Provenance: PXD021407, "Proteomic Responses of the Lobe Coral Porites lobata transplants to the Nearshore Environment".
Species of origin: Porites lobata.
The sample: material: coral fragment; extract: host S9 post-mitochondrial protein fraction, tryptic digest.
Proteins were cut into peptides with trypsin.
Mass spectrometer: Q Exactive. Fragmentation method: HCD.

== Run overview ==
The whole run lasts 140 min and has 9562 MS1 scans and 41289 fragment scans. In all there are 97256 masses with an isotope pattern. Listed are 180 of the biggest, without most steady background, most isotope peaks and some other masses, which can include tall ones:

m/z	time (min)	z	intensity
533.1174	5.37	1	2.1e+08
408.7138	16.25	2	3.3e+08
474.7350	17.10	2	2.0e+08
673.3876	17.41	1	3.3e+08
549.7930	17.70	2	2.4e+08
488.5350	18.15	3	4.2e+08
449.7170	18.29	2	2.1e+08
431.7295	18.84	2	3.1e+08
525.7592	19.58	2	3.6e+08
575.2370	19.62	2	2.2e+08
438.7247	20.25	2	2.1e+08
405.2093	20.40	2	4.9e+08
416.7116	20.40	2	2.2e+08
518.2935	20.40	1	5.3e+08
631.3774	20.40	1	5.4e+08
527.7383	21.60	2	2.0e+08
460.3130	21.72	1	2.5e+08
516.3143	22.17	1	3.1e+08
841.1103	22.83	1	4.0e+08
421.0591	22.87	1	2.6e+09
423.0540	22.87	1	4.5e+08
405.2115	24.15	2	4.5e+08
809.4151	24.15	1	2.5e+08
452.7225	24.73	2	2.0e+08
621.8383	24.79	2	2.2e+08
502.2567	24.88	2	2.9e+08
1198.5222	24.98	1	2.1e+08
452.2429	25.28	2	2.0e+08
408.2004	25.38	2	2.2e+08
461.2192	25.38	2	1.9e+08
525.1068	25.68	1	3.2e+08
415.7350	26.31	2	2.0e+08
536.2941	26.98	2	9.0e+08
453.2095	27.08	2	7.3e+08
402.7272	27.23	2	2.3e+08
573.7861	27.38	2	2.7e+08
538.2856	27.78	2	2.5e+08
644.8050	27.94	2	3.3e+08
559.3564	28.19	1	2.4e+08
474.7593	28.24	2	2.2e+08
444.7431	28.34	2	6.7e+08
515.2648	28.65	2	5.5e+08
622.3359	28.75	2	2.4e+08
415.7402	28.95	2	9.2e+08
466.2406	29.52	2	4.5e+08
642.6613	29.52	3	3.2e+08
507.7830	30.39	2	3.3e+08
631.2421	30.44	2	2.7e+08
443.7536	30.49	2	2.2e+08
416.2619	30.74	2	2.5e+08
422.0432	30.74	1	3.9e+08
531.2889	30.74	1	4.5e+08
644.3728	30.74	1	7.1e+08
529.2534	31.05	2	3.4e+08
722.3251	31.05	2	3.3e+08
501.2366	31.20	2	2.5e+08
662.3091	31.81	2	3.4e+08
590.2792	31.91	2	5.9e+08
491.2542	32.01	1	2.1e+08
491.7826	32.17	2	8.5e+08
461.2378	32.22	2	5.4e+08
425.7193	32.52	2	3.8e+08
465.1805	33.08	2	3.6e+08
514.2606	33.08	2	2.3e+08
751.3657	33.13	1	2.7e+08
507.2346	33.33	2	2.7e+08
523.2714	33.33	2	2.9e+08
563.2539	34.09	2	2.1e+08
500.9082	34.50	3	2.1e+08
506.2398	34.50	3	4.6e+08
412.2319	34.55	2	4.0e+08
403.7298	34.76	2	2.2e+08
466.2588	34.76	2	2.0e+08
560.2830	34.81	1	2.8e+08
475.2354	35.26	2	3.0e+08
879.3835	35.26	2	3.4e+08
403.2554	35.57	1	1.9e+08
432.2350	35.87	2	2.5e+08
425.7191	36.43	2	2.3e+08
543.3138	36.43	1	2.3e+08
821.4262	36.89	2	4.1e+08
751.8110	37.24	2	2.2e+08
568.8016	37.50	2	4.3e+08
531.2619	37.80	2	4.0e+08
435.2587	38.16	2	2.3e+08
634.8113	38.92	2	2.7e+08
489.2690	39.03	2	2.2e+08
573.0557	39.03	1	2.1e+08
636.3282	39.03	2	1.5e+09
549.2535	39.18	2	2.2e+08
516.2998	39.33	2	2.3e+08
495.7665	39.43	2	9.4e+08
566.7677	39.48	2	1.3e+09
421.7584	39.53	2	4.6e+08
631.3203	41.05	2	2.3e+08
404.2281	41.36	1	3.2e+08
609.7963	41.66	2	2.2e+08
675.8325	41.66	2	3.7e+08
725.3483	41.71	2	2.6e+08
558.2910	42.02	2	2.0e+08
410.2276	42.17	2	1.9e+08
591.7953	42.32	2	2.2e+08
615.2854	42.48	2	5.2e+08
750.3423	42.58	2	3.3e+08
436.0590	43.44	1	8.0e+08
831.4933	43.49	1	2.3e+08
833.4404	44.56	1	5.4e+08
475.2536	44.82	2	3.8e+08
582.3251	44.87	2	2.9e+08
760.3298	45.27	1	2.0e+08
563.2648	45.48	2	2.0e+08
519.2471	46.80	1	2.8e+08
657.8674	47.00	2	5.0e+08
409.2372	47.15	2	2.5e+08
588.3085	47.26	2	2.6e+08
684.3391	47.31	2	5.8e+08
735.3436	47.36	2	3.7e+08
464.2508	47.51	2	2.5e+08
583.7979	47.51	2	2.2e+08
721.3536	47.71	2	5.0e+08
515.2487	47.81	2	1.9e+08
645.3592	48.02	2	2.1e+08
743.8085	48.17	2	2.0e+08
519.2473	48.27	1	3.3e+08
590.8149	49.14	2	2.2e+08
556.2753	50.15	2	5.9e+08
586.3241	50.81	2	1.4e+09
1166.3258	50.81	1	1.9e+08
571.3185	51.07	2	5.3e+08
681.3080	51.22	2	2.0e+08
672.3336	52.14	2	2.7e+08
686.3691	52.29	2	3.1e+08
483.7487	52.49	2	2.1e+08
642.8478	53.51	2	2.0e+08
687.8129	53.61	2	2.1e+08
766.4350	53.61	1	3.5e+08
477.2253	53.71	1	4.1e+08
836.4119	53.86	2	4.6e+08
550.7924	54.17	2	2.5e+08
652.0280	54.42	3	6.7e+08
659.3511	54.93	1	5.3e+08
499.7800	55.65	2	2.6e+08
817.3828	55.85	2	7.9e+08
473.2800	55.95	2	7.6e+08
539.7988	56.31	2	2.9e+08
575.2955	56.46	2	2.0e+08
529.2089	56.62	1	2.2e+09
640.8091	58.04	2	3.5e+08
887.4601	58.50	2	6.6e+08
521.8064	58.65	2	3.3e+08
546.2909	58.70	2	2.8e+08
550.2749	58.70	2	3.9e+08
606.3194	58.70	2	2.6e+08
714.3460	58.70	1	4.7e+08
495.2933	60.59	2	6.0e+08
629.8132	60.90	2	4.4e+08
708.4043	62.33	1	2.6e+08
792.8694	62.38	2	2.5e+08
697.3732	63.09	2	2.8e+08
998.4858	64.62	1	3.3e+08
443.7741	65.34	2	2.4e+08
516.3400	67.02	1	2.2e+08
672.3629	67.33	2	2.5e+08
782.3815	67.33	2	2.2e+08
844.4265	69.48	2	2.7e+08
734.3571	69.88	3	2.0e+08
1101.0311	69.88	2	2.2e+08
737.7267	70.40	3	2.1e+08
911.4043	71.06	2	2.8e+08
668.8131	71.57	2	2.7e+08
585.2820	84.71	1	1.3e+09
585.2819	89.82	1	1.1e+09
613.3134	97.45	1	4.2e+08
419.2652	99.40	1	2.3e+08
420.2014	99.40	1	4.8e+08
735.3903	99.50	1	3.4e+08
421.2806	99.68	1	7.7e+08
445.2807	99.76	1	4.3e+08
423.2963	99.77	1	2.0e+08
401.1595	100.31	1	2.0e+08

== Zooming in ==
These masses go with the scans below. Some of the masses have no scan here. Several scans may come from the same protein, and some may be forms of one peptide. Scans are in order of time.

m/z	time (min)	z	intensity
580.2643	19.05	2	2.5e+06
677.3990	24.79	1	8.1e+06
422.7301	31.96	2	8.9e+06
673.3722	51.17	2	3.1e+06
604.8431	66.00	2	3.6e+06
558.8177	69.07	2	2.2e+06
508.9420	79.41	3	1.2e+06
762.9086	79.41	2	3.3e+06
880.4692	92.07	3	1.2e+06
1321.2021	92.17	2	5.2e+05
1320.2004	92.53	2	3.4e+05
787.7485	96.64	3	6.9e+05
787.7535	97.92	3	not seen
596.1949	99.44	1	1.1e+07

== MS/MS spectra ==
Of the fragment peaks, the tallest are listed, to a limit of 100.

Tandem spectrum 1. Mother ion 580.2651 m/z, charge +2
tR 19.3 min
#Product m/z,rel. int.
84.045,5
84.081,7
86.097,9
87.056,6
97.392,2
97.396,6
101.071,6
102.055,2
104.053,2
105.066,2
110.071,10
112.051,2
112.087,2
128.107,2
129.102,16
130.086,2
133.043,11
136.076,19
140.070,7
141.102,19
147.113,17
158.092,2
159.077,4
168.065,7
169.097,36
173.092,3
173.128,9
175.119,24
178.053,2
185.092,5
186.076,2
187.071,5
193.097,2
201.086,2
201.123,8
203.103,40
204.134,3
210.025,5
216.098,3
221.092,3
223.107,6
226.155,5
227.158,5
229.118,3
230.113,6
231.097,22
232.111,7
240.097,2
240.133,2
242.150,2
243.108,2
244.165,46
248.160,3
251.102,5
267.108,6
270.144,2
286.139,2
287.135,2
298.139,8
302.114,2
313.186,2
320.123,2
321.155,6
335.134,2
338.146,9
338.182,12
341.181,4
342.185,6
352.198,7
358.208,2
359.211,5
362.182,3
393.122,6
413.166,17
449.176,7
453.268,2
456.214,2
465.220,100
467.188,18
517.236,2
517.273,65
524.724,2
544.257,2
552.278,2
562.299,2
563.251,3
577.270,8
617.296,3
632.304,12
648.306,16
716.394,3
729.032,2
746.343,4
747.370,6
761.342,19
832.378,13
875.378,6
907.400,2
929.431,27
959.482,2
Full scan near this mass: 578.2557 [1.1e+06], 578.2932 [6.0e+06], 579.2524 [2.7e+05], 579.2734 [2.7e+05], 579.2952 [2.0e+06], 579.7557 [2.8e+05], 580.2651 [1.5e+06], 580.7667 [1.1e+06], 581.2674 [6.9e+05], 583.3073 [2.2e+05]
First choice: TEPAEDPSASR
Assignment confidence: strong
Source protein: Ig-like domain-containing protein (PLOB_00017211, A0ABN8R9X5)
Assigned peaks:
84.05	imm. E-H2O
102.06	imm. E
112.09	imm. R-NH3
158.09	y1-NH3
175.12	y1
203.10	a2
231.10	b2
298.14	int EPA
413.17	int PAED
456.21	y9-H2O++
465.22	y9++
517.27	y5
632.30	y6
761.34	y7
832.38	y8
929.43	y9

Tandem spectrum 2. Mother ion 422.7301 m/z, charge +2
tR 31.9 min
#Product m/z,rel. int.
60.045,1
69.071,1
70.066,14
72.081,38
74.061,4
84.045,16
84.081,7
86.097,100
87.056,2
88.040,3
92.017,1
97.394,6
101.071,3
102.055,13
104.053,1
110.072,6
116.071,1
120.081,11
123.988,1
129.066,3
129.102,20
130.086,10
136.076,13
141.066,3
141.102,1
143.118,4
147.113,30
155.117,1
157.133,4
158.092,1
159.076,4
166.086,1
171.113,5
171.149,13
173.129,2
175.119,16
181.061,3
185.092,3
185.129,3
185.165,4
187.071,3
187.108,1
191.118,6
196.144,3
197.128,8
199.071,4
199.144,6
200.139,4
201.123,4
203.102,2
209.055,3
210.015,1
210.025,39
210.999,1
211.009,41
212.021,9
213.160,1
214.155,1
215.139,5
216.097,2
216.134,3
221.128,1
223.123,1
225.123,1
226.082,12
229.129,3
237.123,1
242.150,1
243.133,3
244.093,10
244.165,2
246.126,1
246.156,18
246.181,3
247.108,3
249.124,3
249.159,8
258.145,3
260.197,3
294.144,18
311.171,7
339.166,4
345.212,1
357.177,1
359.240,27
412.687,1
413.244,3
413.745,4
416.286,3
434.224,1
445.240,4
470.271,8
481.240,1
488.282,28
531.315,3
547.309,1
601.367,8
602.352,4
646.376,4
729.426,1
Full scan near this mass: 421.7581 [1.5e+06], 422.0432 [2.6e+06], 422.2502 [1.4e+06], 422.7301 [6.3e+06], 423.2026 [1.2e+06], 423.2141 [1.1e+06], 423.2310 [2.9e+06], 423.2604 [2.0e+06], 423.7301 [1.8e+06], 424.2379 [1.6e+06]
First choice: ENIEIAR
Assignment confidence: moderate
Assigned peaks:
84.05	imm. E-H2O
86.10	imm. L/I
87.06	imm. N
102.06	a1
158.09	y1-NH3
175.12	y1
216.10	a2
226.08	b2-H2O
229.13	y2-NH3
244.09	b2
246.16	y2
339.17	b3-H2O
357.18	b3
359.24	y3
470.27	y4-H2O
488.28	y4
601.37	y5

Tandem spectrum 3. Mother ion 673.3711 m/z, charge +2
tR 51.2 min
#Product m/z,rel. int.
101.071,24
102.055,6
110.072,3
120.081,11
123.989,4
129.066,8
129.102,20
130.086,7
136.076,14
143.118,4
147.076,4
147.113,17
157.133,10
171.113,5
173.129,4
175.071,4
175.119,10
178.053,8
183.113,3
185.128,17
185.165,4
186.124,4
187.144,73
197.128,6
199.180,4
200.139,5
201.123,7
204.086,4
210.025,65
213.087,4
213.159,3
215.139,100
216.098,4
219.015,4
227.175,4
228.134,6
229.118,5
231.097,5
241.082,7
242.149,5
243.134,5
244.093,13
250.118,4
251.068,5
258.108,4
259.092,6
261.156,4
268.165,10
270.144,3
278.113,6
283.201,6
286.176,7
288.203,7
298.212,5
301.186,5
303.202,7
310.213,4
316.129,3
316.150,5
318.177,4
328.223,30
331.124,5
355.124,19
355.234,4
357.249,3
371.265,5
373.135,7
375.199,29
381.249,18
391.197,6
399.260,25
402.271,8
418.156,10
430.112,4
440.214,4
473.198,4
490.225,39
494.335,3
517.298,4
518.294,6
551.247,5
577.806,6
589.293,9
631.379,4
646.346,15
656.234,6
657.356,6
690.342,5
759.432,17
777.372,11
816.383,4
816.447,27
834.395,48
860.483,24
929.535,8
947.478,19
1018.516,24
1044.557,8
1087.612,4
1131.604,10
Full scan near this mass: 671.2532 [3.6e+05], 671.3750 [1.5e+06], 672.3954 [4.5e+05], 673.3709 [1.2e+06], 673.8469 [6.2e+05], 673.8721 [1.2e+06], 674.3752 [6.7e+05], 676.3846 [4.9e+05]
First choice: TLIALGSTVN(+0.98)GGNK
Assignment confidence: very strong
Source protein: Pyridoxal kinase (PLOB_00049195, A0ABN8Q1K1)
Assigned peaks:
129.10	y1-H2O
130.09	y1-NH3
143.12	int LG-CO
147.11	y1
157.13	int IA-CO
171.11	int LG
173.13	int TV-CO
183.11	int TV-H2O
185.13	int IA
187.14	a2
197.13	b2-H2O
199.18	int LI-CO
201.12	int TV
215.14	b2
227.18	int LI
242.15	int ALG
261.16	y2
298.21	int LIA
310.21	b3-H2O
316.15	int TVN(+0.98)
318.18	y3
328.22	b3
355.23	int IALG
371.27	a4
375.20	y4
381.25	b4-H2O
399.26	b4
473.20	y5-NH3
490.23	y5
494.34	b5-H2O
589.29	y6
690.34	y7
777.37	y8
816.38	y9-H2O
834.40	y9
947.48	y10
1018.52	y11
1131.60	y12

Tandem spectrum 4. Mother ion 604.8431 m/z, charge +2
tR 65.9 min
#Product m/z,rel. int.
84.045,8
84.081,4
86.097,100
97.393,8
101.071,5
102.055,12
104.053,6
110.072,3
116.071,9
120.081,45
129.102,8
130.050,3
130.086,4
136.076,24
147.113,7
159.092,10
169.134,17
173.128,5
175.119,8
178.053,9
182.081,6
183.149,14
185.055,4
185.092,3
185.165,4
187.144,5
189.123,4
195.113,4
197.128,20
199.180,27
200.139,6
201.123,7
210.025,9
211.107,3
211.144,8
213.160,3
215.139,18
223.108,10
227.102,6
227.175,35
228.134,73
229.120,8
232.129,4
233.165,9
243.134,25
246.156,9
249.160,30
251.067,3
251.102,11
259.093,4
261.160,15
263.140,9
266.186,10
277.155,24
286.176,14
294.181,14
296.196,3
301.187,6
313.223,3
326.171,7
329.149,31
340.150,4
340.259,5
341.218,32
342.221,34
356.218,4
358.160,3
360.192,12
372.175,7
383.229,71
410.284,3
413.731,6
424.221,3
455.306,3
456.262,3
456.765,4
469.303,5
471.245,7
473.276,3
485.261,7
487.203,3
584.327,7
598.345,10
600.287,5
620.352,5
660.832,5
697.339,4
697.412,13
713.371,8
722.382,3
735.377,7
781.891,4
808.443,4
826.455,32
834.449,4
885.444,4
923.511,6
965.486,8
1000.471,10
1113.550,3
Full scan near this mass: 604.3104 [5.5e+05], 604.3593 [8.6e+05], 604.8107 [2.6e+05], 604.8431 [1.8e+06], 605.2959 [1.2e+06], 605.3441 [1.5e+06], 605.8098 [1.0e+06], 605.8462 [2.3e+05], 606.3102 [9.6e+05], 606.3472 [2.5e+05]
First choice: IIIEEVEPPVA
Assignment confidence: very strong
Source protein: CTHRC1 C-terminal domain-containing protein (PLOB_00031490, A0ABN8NWI6)
Assigned peaks:
84.05	imm. E-H2O
86.10	imm. L/I
102.06	imm. E
189.12	y2
199.18	a2
227.18	b2
286.18	y3
294.18	int PPV
326.17	int VEP
340.15	int EEV-H2O
340.26	b3
356.22	int IIE
358.16	int EEV
372.18	int IEE
383.23	y4
469.30	b4
471.25	int IEEV
485.26	int IIEE
487.20	int EEVE
598.35	b5
697.41	b6
808.44	b7-H2O
826.46	b7
923.51	b8

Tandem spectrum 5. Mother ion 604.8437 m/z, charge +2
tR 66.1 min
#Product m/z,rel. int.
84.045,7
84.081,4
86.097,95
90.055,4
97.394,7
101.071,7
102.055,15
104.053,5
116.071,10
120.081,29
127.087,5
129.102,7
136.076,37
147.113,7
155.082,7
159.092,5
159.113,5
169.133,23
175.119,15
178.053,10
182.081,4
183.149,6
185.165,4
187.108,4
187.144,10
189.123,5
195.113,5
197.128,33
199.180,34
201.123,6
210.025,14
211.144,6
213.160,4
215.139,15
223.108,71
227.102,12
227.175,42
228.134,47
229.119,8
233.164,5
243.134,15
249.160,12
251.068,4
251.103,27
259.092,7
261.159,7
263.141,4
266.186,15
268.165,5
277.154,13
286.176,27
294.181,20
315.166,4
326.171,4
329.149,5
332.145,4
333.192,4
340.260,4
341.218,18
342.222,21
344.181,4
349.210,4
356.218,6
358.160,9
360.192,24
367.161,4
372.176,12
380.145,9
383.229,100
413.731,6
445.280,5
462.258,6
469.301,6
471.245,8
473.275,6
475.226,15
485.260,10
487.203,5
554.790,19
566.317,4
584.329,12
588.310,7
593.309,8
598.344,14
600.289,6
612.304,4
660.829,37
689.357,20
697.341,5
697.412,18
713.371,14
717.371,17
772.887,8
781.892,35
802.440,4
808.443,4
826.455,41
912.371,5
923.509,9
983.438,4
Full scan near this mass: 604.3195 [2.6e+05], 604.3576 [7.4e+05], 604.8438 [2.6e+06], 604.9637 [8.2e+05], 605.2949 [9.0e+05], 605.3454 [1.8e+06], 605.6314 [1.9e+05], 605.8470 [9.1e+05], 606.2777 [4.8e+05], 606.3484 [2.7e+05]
The same precursor as scan 4 and at about the same time. The peaks in common include that scan's b4, b5, b6, b7, b8, y2, y3 and y4.
First choice: IIIEEVEPPVA
Assignment confidence: very strong
Source protein: CTHRC1 C-terminal domain-containing protein (PLOB_00031490, A0ABN8NWI6)
Assigned peaks:
84.05	imm. E-H2O
86.10	imm. L/I
90.06	y1
102.06	imm. E
189.12	y2
199.18	a2
227.18	b2
268.17	y3-H2O
286.18	y3
294.18	int PPV
326.17	int VEP
340.26	b3
356.22	int IIE
358.16	int EEV
372.18	int IEE
383.23	y4
469.30	b4
471.25	int IEEV
485.26	int IIEE
487.20	int EEVE
598.34	b5
697.41	b6
808.44	b7-H2O
826.46	b7
923.51	b8

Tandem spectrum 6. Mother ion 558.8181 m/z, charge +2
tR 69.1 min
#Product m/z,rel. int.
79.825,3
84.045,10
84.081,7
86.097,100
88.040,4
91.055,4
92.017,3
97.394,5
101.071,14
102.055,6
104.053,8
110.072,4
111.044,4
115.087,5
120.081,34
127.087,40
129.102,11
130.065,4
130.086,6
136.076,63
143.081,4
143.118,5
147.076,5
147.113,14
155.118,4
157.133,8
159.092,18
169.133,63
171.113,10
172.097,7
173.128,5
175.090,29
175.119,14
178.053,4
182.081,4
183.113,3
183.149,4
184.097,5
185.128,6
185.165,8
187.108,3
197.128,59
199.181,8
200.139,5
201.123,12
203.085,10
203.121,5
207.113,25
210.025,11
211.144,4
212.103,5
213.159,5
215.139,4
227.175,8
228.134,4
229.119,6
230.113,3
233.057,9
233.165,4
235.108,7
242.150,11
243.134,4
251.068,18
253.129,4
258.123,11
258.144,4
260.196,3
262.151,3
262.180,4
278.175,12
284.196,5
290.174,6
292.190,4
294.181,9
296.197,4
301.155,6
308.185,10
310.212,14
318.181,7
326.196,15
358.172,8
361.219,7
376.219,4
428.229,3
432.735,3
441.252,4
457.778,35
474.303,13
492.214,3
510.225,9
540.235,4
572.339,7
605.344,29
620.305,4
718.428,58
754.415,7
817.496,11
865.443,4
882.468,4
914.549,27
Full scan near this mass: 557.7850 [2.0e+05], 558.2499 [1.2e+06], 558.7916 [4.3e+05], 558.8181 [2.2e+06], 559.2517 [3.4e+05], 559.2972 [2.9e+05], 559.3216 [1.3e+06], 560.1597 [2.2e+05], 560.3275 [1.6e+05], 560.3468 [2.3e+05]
First choice: AMPVIMLVSR
Assignment confidence: very strong
Source protein: glutamine--fructose-6-phosphate transaminase (isomerizing) (PLOB_00006499, A0ABN8ND39)
Assigned peaks:
86.10	imm. L/I
104.05	imm. M
175.09	a2
175.12	y1
203.09	b2
262.15	y2
310.21	int PVI
361.22	y3
441.25	int MPVI
457.78	y8++
474.30	y4
605.34	y5
718.43	y6
817.50	y7
914.55	y8

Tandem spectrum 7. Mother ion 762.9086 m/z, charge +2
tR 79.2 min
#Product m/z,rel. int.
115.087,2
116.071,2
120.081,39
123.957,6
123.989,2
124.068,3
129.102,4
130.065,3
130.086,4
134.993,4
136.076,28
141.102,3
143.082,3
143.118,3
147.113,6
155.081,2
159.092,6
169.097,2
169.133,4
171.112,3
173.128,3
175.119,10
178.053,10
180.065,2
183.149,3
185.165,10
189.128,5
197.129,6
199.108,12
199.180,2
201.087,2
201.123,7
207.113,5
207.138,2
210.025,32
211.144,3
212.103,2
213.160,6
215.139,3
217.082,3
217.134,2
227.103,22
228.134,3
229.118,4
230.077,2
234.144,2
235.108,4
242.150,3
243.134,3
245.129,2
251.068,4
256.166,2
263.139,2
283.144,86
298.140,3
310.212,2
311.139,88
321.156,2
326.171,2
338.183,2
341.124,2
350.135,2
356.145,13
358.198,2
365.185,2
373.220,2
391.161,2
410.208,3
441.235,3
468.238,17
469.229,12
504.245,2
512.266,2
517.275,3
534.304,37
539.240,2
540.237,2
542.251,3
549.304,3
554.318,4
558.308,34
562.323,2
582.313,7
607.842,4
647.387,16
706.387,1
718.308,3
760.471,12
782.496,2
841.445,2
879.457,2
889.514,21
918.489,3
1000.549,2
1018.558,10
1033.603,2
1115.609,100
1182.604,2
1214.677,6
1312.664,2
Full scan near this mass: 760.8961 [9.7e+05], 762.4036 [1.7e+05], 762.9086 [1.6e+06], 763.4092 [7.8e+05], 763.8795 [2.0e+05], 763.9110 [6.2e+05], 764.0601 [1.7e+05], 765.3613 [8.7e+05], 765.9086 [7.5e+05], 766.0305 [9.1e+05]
First choice: FYVPEELLPVYR
Assignment confidence: very strong
Source protein: Pyridoxal kinase (PLOB_00049195, A0ABN8Q1K1)
Assigned peaks:
120.08	imm. F
136.08	imm. Y
169.13	int VP-CO
175.12	y1
183.15	int LP-CO
197.13	int VP
199.11	int PE-CO
211.14	int LP
215.14	int EL-CO
227.10	int PE
243.13	int EL
263.14	int YV
283.14	a2
310.21	int LPV
311.14	b2
321.16	y2-NH3
326.17	int VPE
338.18	y2
356.15	int PEE
410.21	b3
469.23	int PEEL
517.28	y4-NH3
534.30	y4
549.30	y9-H2O++
558.31	y9++
582.31	int PEELL
607.84	y10++
647.39	y5
760.47	y6
889.51	y7
1000.55	y8-H2O
1018.56	y8
1115.61	y9
1214.68	y10

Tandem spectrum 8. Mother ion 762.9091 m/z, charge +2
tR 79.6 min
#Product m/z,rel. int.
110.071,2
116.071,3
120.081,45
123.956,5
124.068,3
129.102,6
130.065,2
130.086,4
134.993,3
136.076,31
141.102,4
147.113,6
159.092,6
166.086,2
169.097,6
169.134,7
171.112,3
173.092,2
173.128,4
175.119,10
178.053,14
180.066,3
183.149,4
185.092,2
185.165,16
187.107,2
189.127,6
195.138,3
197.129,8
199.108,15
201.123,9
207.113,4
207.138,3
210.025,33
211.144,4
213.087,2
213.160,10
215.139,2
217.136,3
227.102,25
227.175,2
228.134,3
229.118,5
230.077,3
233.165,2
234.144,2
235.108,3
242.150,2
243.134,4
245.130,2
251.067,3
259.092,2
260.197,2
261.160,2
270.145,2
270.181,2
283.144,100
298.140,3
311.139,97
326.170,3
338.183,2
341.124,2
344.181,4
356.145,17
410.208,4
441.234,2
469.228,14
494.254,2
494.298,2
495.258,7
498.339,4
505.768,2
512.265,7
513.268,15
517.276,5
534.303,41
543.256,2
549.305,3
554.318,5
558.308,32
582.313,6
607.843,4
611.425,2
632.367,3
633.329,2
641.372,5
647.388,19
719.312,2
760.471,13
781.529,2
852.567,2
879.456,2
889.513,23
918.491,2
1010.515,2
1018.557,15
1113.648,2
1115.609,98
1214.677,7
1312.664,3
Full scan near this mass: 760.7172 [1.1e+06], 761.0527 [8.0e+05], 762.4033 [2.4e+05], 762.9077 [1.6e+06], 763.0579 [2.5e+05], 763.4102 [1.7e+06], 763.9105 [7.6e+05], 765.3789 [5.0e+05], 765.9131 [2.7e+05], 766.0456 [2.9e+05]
The same precursor as scan 7 and at about the same time. The peaks in common include that scan's y5, y6, y7, y8, y9, y9++, y10 and y10++.
First choice: FYVPEELLPVYR
Assignment confidence: very strong
Source protein: Pyridoxal kinase (PLOB_00049195, A0ABN8Q1K1)
Assigned peaks:
120.08	imm. F
136.08	imm. Y
169.13	int VP-CO
175.12	y1
183.15	int LP-CO
197.13	int VP
199.11	int PE-CO
211.14	int LP
215.14	int EL-CO
227.10	int PE
227.18	int LL
243.13	int EL
259.09	int EE
283.14	a2
311.14	b2
326.17	int VPE
338.18	y2
356.15	int PEE
410.21	b3
469.23	int PEEL
517.28	y4-NH3
534.30	y4
549.31	y9-H2O++
558.31	y9++
582.31	int PEELL
607.84	y10++
647.39	y5
760.47	y6
889.51	y7
1018.56	y8
1115.61	y9
1214.68	y10

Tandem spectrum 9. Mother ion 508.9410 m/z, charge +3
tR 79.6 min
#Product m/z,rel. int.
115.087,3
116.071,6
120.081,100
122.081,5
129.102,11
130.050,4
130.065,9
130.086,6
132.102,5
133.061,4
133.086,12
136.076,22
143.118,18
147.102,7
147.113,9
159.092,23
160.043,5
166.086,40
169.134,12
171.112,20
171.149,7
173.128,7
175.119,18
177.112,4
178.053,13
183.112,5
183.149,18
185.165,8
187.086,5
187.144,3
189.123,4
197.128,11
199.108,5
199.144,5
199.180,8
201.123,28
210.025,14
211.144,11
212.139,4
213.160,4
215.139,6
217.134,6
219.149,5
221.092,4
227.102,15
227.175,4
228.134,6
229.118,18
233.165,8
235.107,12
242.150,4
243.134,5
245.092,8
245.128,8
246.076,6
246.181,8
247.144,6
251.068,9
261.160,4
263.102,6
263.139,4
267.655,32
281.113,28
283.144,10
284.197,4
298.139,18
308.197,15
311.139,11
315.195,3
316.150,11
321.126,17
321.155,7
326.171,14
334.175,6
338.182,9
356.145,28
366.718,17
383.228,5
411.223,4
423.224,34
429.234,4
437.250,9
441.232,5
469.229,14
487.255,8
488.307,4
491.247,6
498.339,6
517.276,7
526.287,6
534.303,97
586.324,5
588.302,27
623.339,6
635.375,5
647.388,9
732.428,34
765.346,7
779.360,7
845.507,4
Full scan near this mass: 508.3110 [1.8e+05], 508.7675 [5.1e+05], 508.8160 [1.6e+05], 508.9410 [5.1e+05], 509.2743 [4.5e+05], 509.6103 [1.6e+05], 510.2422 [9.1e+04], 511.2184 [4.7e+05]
Same neutral mass as scan 7, in a different charge state and at about the same time. Shared peaks include scan 7's b2, y1, y2, y4 and y5.
First choice: FYVPEELLPVYR
Assignment confidence: very strong
Source protein: Pyridoxal kinase (PLOB_00049195, A0ABN8Q1K1)
Assigned peaks:
120.08	imm. F
136.08	imm. Y
175.12	y1
267.66	y4++
283.14	a2
311.14	b2
321.16	y2-NH3
326.17	int VPE
338.18	y2
356.15	int PEE
437.25	y3
469.23	int PEEL
517.28	y4-NH3
534.30	y4
647.39	y5
765.35	b6

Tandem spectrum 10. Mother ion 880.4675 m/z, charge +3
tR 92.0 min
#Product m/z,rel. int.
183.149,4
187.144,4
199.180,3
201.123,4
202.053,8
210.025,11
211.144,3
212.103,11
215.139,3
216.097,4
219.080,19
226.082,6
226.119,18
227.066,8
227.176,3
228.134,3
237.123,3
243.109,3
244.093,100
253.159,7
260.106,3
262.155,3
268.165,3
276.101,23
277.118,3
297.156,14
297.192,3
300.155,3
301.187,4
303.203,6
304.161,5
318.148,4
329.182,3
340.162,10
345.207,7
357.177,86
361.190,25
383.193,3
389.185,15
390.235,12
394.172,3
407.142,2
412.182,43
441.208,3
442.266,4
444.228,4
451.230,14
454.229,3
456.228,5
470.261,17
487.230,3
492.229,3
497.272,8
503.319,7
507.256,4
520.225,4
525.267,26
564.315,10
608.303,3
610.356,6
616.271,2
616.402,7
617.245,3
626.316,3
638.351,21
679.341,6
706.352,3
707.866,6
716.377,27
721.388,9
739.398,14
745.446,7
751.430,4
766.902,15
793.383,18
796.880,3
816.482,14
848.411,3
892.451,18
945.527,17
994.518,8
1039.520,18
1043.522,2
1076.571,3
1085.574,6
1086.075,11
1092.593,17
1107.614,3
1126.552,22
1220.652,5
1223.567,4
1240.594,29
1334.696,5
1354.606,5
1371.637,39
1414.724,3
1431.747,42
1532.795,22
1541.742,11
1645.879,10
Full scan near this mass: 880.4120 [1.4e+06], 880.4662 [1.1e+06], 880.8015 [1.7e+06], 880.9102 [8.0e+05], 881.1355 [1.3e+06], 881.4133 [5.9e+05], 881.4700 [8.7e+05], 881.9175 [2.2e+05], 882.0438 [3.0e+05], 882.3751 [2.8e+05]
First choice: DQIIPQADIITPNQFEAELLSGVK
Assignment confidence: very strong
Source protein: Pyridoxal kinase (PLOB_00049195, A0ABN8Q1K1)
Assigned peaks:
183.15	int IP-CO
187.14	int IT-CO
199.18	int II-CO
201.12	int LS
211.14	int IP
212.10	int PN
215.14	int IT
216.10	a2
226.08	b2-H2O
226.12	int PQ
227.07	b2-NH3
227.18	int II
243.11	int NQ
244.09	b2
277.12	int FE
297.16	int PQA
300.16	int ADI
303.20	y3
329.18	a3
340.16	int PNQ
357.18	b3
390.24	y4
412.18	int PQAD
441.21	int TPNQ
442.27	a4
470.26	b4
487.23	int PNQF
503.32	y5
525.27	int PQADI
616.27	int PNQFE
616.40	y6
638.35	int PQADII
707.87	y13-NH3++
716.38	y13++
745.45	y7
766.90	y14++
816.48	y8
945.53	y9
994.52	b9
1076.57	y20-H2O++
1085.57	y20++
1086.08	y20++ isotope
1092.59	y10
1107.61	b10
1220.65	y11
1334.70	y12
1414.72	y13-NH3
1431.75	y13
1532.80	y14
1645.88	y15

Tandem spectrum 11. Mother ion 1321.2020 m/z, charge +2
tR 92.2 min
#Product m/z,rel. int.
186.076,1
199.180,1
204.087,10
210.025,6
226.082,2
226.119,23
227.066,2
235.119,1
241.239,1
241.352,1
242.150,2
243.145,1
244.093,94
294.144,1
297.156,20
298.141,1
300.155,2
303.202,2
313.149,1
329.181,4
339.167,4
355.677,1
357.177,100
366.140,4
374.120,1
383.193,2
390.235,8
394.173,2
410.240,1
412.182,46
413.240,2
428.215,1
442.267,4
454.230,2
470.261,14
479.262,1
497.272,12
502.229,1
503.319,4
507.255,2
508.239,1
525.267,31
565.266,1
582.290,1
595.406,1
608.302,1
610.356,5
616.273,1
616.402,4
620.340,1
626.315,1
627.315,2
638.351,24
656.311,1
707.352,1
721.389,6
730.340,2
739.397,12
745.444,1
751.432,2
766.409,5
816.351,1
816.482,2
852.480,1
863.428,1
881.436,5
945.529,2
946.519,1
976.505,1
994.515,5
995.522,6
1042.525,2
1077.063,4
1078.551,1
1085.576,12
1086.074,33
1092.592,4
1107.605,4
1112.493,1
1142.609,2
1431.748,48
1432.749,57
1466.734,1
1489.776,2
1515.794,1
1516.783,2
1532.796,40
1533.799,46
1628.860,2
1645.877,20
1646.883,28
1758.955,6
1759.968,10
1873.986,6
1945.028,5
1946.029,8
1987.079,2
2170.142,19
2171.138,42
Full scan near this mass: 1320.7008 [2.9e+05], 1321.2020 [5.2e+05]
First choice: DQIIPQADIITPNQFEAELLSGVK isolated at M+2
Assignment confidence: very strong
Source protein: Pyridoxal kinase (PLOB_00049195, A0ABN8Q1K1)
Assigned peaks:
226.08	b2-H2O
226.12	int PQ
227.07	b2-NH3
242.15	int QI
244.09	b2
297.16	int PQA
300.16	int ADI
303.20	y3
313.15	int TPN
329.18	a3
339.17	b3-H2O
357.18	b3
390.24	y4
410.24	int IPQA
412.18	int PQAD
413.24	int ADII
428.22	int QADI
442.27	a4
470.26	b4
503.32	y5
525.27	int PQADI
616.27	int PNQFE
616.40	y6
638.35	int PQADII
745.44	y7
766.41	b7
816.48	y8
863.43	b8-H2O
881.44	b8
945.53	y9
976.51	b9-H2O
994.52	b9
995.52	b9 isotope
1077.06	y20-NH3++
1085.58	y20++
1086.07	y20++ isotope
1092.59	y10
1107.61	b10
1431.75	y13
1432.75	y13 isotope
1532.80	y14
1533.80	y14 isotope
1628.86	y15-NH3
1645.88	y15
1646.88	y15 isotope
1758.96	y16
1759.97	y16 isotope
1873.99	y17
1945.03	y18
1946.03	y18 isotope
2170.14	y20
2171.14	y20 isotope

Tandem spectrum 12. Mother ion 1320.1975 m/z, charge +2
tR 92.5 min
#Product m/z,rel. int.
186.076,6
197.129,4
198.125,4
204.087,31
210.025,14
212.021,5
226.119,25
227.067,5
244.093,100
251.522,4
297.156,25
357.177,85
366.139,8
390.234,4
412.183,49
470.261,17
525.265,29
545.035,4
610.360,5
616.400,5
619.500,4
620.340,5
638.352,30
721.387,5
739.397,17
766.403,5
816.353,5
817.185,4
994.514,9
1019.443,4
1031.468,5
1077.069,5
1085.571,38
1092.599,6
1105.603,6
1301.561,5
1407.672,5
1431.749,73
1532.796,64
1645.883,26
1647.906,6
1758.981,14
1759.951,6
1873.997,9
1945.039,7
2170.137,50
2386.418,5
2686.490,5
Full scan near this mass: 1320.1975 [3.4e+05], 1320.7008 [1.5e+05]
Same neutral mass as scan 10, at another charge and at about the same time. Shared peaks include scan 10's b9, y4, y6, y10, y13, y14, y15 and y20++.
First choice: DQIIPQADIITPNQFEAELLSGVK
Assignment confidence: very strong
Source protein: Pyridoxal kinase (PLOB_00049195, A0ABN8Q1K1)
Assigned peaks:
198.13	int PQ-CO
226.12	int PQ
227.07	b2-NH3
244.09	b2
297.16	int PQA
357.18	b3
390.23	y4
412.18	int PQAD
470.26	b4
525.27	int PQADI
616.40	y6
638.35	int PQADII
766.40	b7
994.51	b9
1077.07	y20-NH3++
1085.57	y20++
1092.60	y10
1431.75	y13
1532.80	y14
1645.88	y15
1758.98	y16
1874.00	y17
1945.04	y18
2170.14	y20

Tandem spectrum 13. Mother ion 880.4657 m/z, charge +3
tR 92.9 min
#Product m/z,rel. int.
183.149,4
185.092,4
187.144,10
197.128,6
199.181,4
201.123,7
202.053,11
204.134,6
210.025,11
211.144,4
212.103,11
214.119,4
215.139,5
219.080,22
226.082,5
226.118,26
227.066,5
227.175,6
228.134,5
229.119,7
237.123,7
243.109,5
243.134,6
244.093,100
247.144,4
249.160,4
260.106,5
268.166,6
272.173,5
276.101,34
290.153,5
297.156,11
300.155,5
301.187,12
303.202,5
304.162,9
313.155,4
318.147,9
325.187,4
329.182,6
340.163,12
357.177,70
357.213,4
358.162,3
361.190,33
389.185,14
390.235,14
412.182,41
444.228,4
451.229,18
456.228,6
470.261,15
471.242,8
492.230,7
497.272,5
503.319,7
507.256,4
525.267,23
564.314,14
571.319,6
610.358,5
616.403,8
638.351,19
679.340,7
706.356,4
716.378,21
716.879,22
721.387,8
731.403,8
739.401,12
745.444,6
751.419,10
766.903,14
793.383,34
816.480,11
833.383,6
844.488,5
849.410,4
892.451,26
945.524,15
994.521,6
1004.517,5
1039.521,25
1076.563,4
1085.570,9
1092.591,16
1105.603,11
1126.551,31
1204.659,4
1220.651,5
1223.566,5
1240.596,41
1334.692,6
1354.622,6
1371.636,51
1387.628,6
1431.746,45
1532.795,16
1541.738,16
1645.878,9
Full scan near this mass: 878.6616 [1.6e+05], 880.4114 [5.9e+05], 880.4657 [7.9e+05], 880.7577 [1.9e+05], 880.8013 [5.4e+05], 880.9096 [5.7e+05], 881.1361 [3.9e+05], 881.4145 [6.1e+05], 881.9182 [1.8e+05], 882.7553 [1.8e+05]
The same neutral mass as scan 12, in a different charge state and at about the same time. Shared peaks include scan 12's b9, y4, y6, y10, y13, y14, y15 and y20++.
First choice: DQIIPQADIITPNQFEAELLSGVK
Assignment confidence: very strong
Source protein: Pyridoxal kinase (PLOB_00049195, A0ABN8Q1K1)
Assigned peaks:
226.08	b2-H2O
227.07	b2-NH3
244.09	b2
297.16	int PQA
300.16	int ADI
303.20	y3
329.18	a3
340.16	int PNQ
357.18	b3
357.21	int LSGV
390.24	y4
412.18	int PQAD
470.26	b4
503.32	y5
525.27	int PQADI
616.40	y6
638.35	int PQADII
716.38	y13++
716.88	y13++ isotope
745.44	y7
766.90	y14++
816.48	y8
945.52	y9
994.52	b9
1076.56	y20-H2O++
1085.57	y20++
1092.59	y10
1220.65	y11
1334.69	y12
1431.75	y13
1532.80	y14
1645.88	y15

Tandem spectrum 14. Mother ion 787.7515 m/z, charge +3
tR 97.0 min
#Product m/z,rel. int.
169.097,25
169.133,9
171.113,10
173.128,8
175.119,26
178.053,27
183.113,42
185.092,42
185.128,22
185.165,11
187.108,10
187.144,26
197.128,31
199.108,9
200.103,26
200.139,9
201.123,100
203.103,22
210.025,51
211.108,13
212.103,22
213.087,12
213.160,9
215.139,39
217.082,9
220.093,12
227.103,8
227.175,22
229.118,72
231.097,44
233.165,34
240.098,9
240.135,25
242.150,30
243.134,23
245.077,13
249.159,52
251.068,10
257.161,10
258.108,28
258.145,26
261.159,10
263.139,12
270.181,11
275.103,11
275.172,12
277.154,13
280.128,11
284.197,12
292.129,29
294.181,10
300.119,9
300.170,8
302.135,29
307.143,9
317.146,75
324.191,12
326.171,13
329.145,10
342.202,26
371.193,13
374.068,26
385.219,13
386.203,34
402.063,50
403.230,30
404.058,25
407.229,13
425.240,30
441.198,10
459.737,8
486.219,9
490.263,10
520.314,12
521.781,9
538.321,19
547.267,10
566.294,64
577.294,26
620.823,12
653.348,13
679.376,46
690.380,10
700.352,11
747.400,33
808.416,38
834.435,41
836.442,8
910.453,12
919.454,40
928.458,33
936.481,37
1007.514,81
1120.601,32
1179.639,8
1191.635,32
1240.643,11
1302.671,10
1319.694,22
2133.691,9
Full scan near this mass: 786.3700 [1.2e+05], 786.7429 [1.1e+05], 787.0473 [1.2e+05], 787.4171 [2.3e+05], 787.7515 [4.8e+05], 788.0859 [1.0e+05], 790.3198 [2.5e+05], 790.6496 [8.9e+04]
First choice: EVLTLDEQIQALAQELYQQK isolated at M+1
Assignment confidence: very strong
Source protein: glutamine--fructose-6-phosphate transaminase (isomerizing) (PLOB_00006499, A0ABN8ND39)
Assigned peaks:
201.12	a2
211.11	b2-H2O
229.12	b2
257.16	y2-H2O
258.15	y2-NH3
275.17	y2
324.19	b3-H2O
329.15	int AQE
342.20	b3
371.19	int EQI
385.22	y3-H2O
386.20	y3-NH3
403.23	y3
425.24	b4-H2O
459.74	y7-H2O++
486.22	int LDEQ
538.32	b5-H2O
566.29	y4
653.35	b6-H2O
679.38	y5
808.42	y6
836.44	y14-H2O++
910.45	b8-H2O
919.45	y7-NH3
928.46	b8
936.48	y7
1007.51	y8
1120.60	y9
1191.64	y10
1240.64	b11
1302.67	y11-NH3
1319.69	y11

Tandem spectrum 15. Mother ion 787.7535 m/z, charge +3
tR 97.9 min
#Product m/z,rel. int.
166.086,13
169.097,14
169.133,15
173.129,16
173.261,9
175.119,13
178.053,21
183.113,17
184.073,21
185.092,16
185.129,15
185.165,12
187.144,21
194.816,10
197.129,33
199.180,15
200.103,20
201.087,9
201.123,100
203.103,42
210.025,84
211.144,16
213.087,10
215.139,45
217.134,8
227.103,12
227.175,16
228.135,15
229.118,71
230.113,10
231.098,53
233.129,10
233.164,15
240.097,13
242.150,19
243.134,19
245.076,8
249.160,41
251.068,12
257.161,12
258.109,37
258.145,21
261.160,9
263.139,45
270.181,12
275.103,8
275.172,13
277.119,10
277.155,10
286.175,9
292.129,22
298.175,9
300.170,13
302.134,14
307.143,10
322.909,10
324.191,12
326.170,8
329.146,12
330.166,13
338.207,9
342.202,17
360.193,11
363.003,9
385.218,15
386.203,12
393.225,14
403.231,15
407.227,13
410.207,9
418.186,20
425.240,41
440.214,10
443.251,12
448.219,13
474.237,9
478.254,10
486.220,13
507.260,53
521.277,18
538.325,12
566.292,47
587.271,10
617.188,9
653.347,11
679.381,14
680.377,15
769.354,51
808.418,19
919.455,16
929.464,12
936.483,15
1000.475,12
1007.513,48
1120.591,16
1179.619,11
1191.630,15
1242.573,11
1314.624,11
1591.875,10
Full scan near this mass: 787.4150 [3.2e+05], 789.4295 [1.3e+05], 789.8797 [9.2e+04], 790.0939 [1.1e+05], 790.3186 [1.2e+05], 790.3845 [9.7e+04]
First choice: EVLTLDEQIQALAQELYQQK isolated at M+1
Assignment confidence: very strong
Source protein: glutamine--fructose-6-phosphate transaminase (isomerizing) (PLOB_00006499, A0ABN8ND39)
Assigned peaks:
201.12	a2
229.12	b2
257.16	y2-H2O
258.15	y2-NH3
275.17	y2
324.19	b3-H2O
329.15	int AQE
330.17	int TLD
342.20	b3
385.22	y3-H2O
386.20	y3-NH3
403.23	y3
425.24	b4-H2O
443.25	b4
486.22	int LDEQ
538.33	b5-H2O
566.29	y4
653.35	b6-H2O
679.38	y5
808.42	y6
919.46	y7-NH3
936.48	y7
1007.51	y8
1120.59	y9
1191.63	y10

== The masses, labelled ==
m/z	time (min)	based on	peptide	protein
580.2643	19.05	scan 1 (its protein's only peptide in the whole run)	TEPAEDPSASR	Ig-like domain-containing protein (A0ABN8R9X5) (rests on one peptide)
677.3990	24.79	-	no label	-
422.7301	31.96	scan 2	ENIEIAR (uncertain)	-
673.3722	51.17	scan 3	TLIALGSTVN(+0.98)GGNK	Pyridoxal kinase (A0ABN8Q1K1)
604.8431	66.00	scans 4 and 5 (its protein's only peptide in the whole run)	IIIEEVEPPVA	CTHRC1 C-terminal domain-containing protein (A0ABN8NWI6) (rests on one peptide)
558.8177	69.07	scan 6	AMPVIMLVSR	glutamine--fructose-6-phosphate transaminase (isomerizing) (A0ABN8ND39)
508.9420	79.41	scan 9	FYVPEELLPVYR	Pyridoxal kinase (A0ABN8Q1K1)
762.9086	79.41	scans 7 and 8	FYVPEELLPVYR	Pyridoxal kinase (A0ABN8Q1K1)
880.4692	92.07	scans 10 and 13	DQIIPQADIITPNQFEAELLSGVK	Pyridoxal kinase (A0ABN8Q1K1)
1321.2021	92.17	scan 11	DQIIPQADIITPNQFEAELLSGVK isolated at M+2	Pyridoxal kinase (A0ABN8Q1K1)
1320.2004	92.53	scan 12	DQIIPQADIITPNQFEAELLSGVK	Pyridoxal kinase (A0ABN8Q1K1)
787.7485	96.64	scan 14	EVLTLDEQIQALAQELYQQK isolated at M+1	glutamine--fructose-6-phosphate transaminase (isomerizing) (A0ABN8ND39)
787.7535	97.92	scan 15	EVLTLDEQIQALAQELYQQK isolated at M+1	glutamine--fructose-6-phosphate transaminase (isomerizing) (A0ABN8ND39)
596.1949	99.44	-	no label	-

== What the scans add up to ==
- Scans 3, 7, 8, 9, 10, 11, 12 and 13: 3 peptides of Pyridoxal kinase (PLOB_00049195, A0ABN8Q1K1). These scans cover residues 124-159 and 193-206 of its 303 residues.
- Scans 6, 14 and 15: 2 peptides of glutamine--fructose-6-phosphate transaminase (isomerizing) (PLOB_00006499, A0ABN8ND39). These scans cover residues 525-544 and 592-601 of its 679 residues.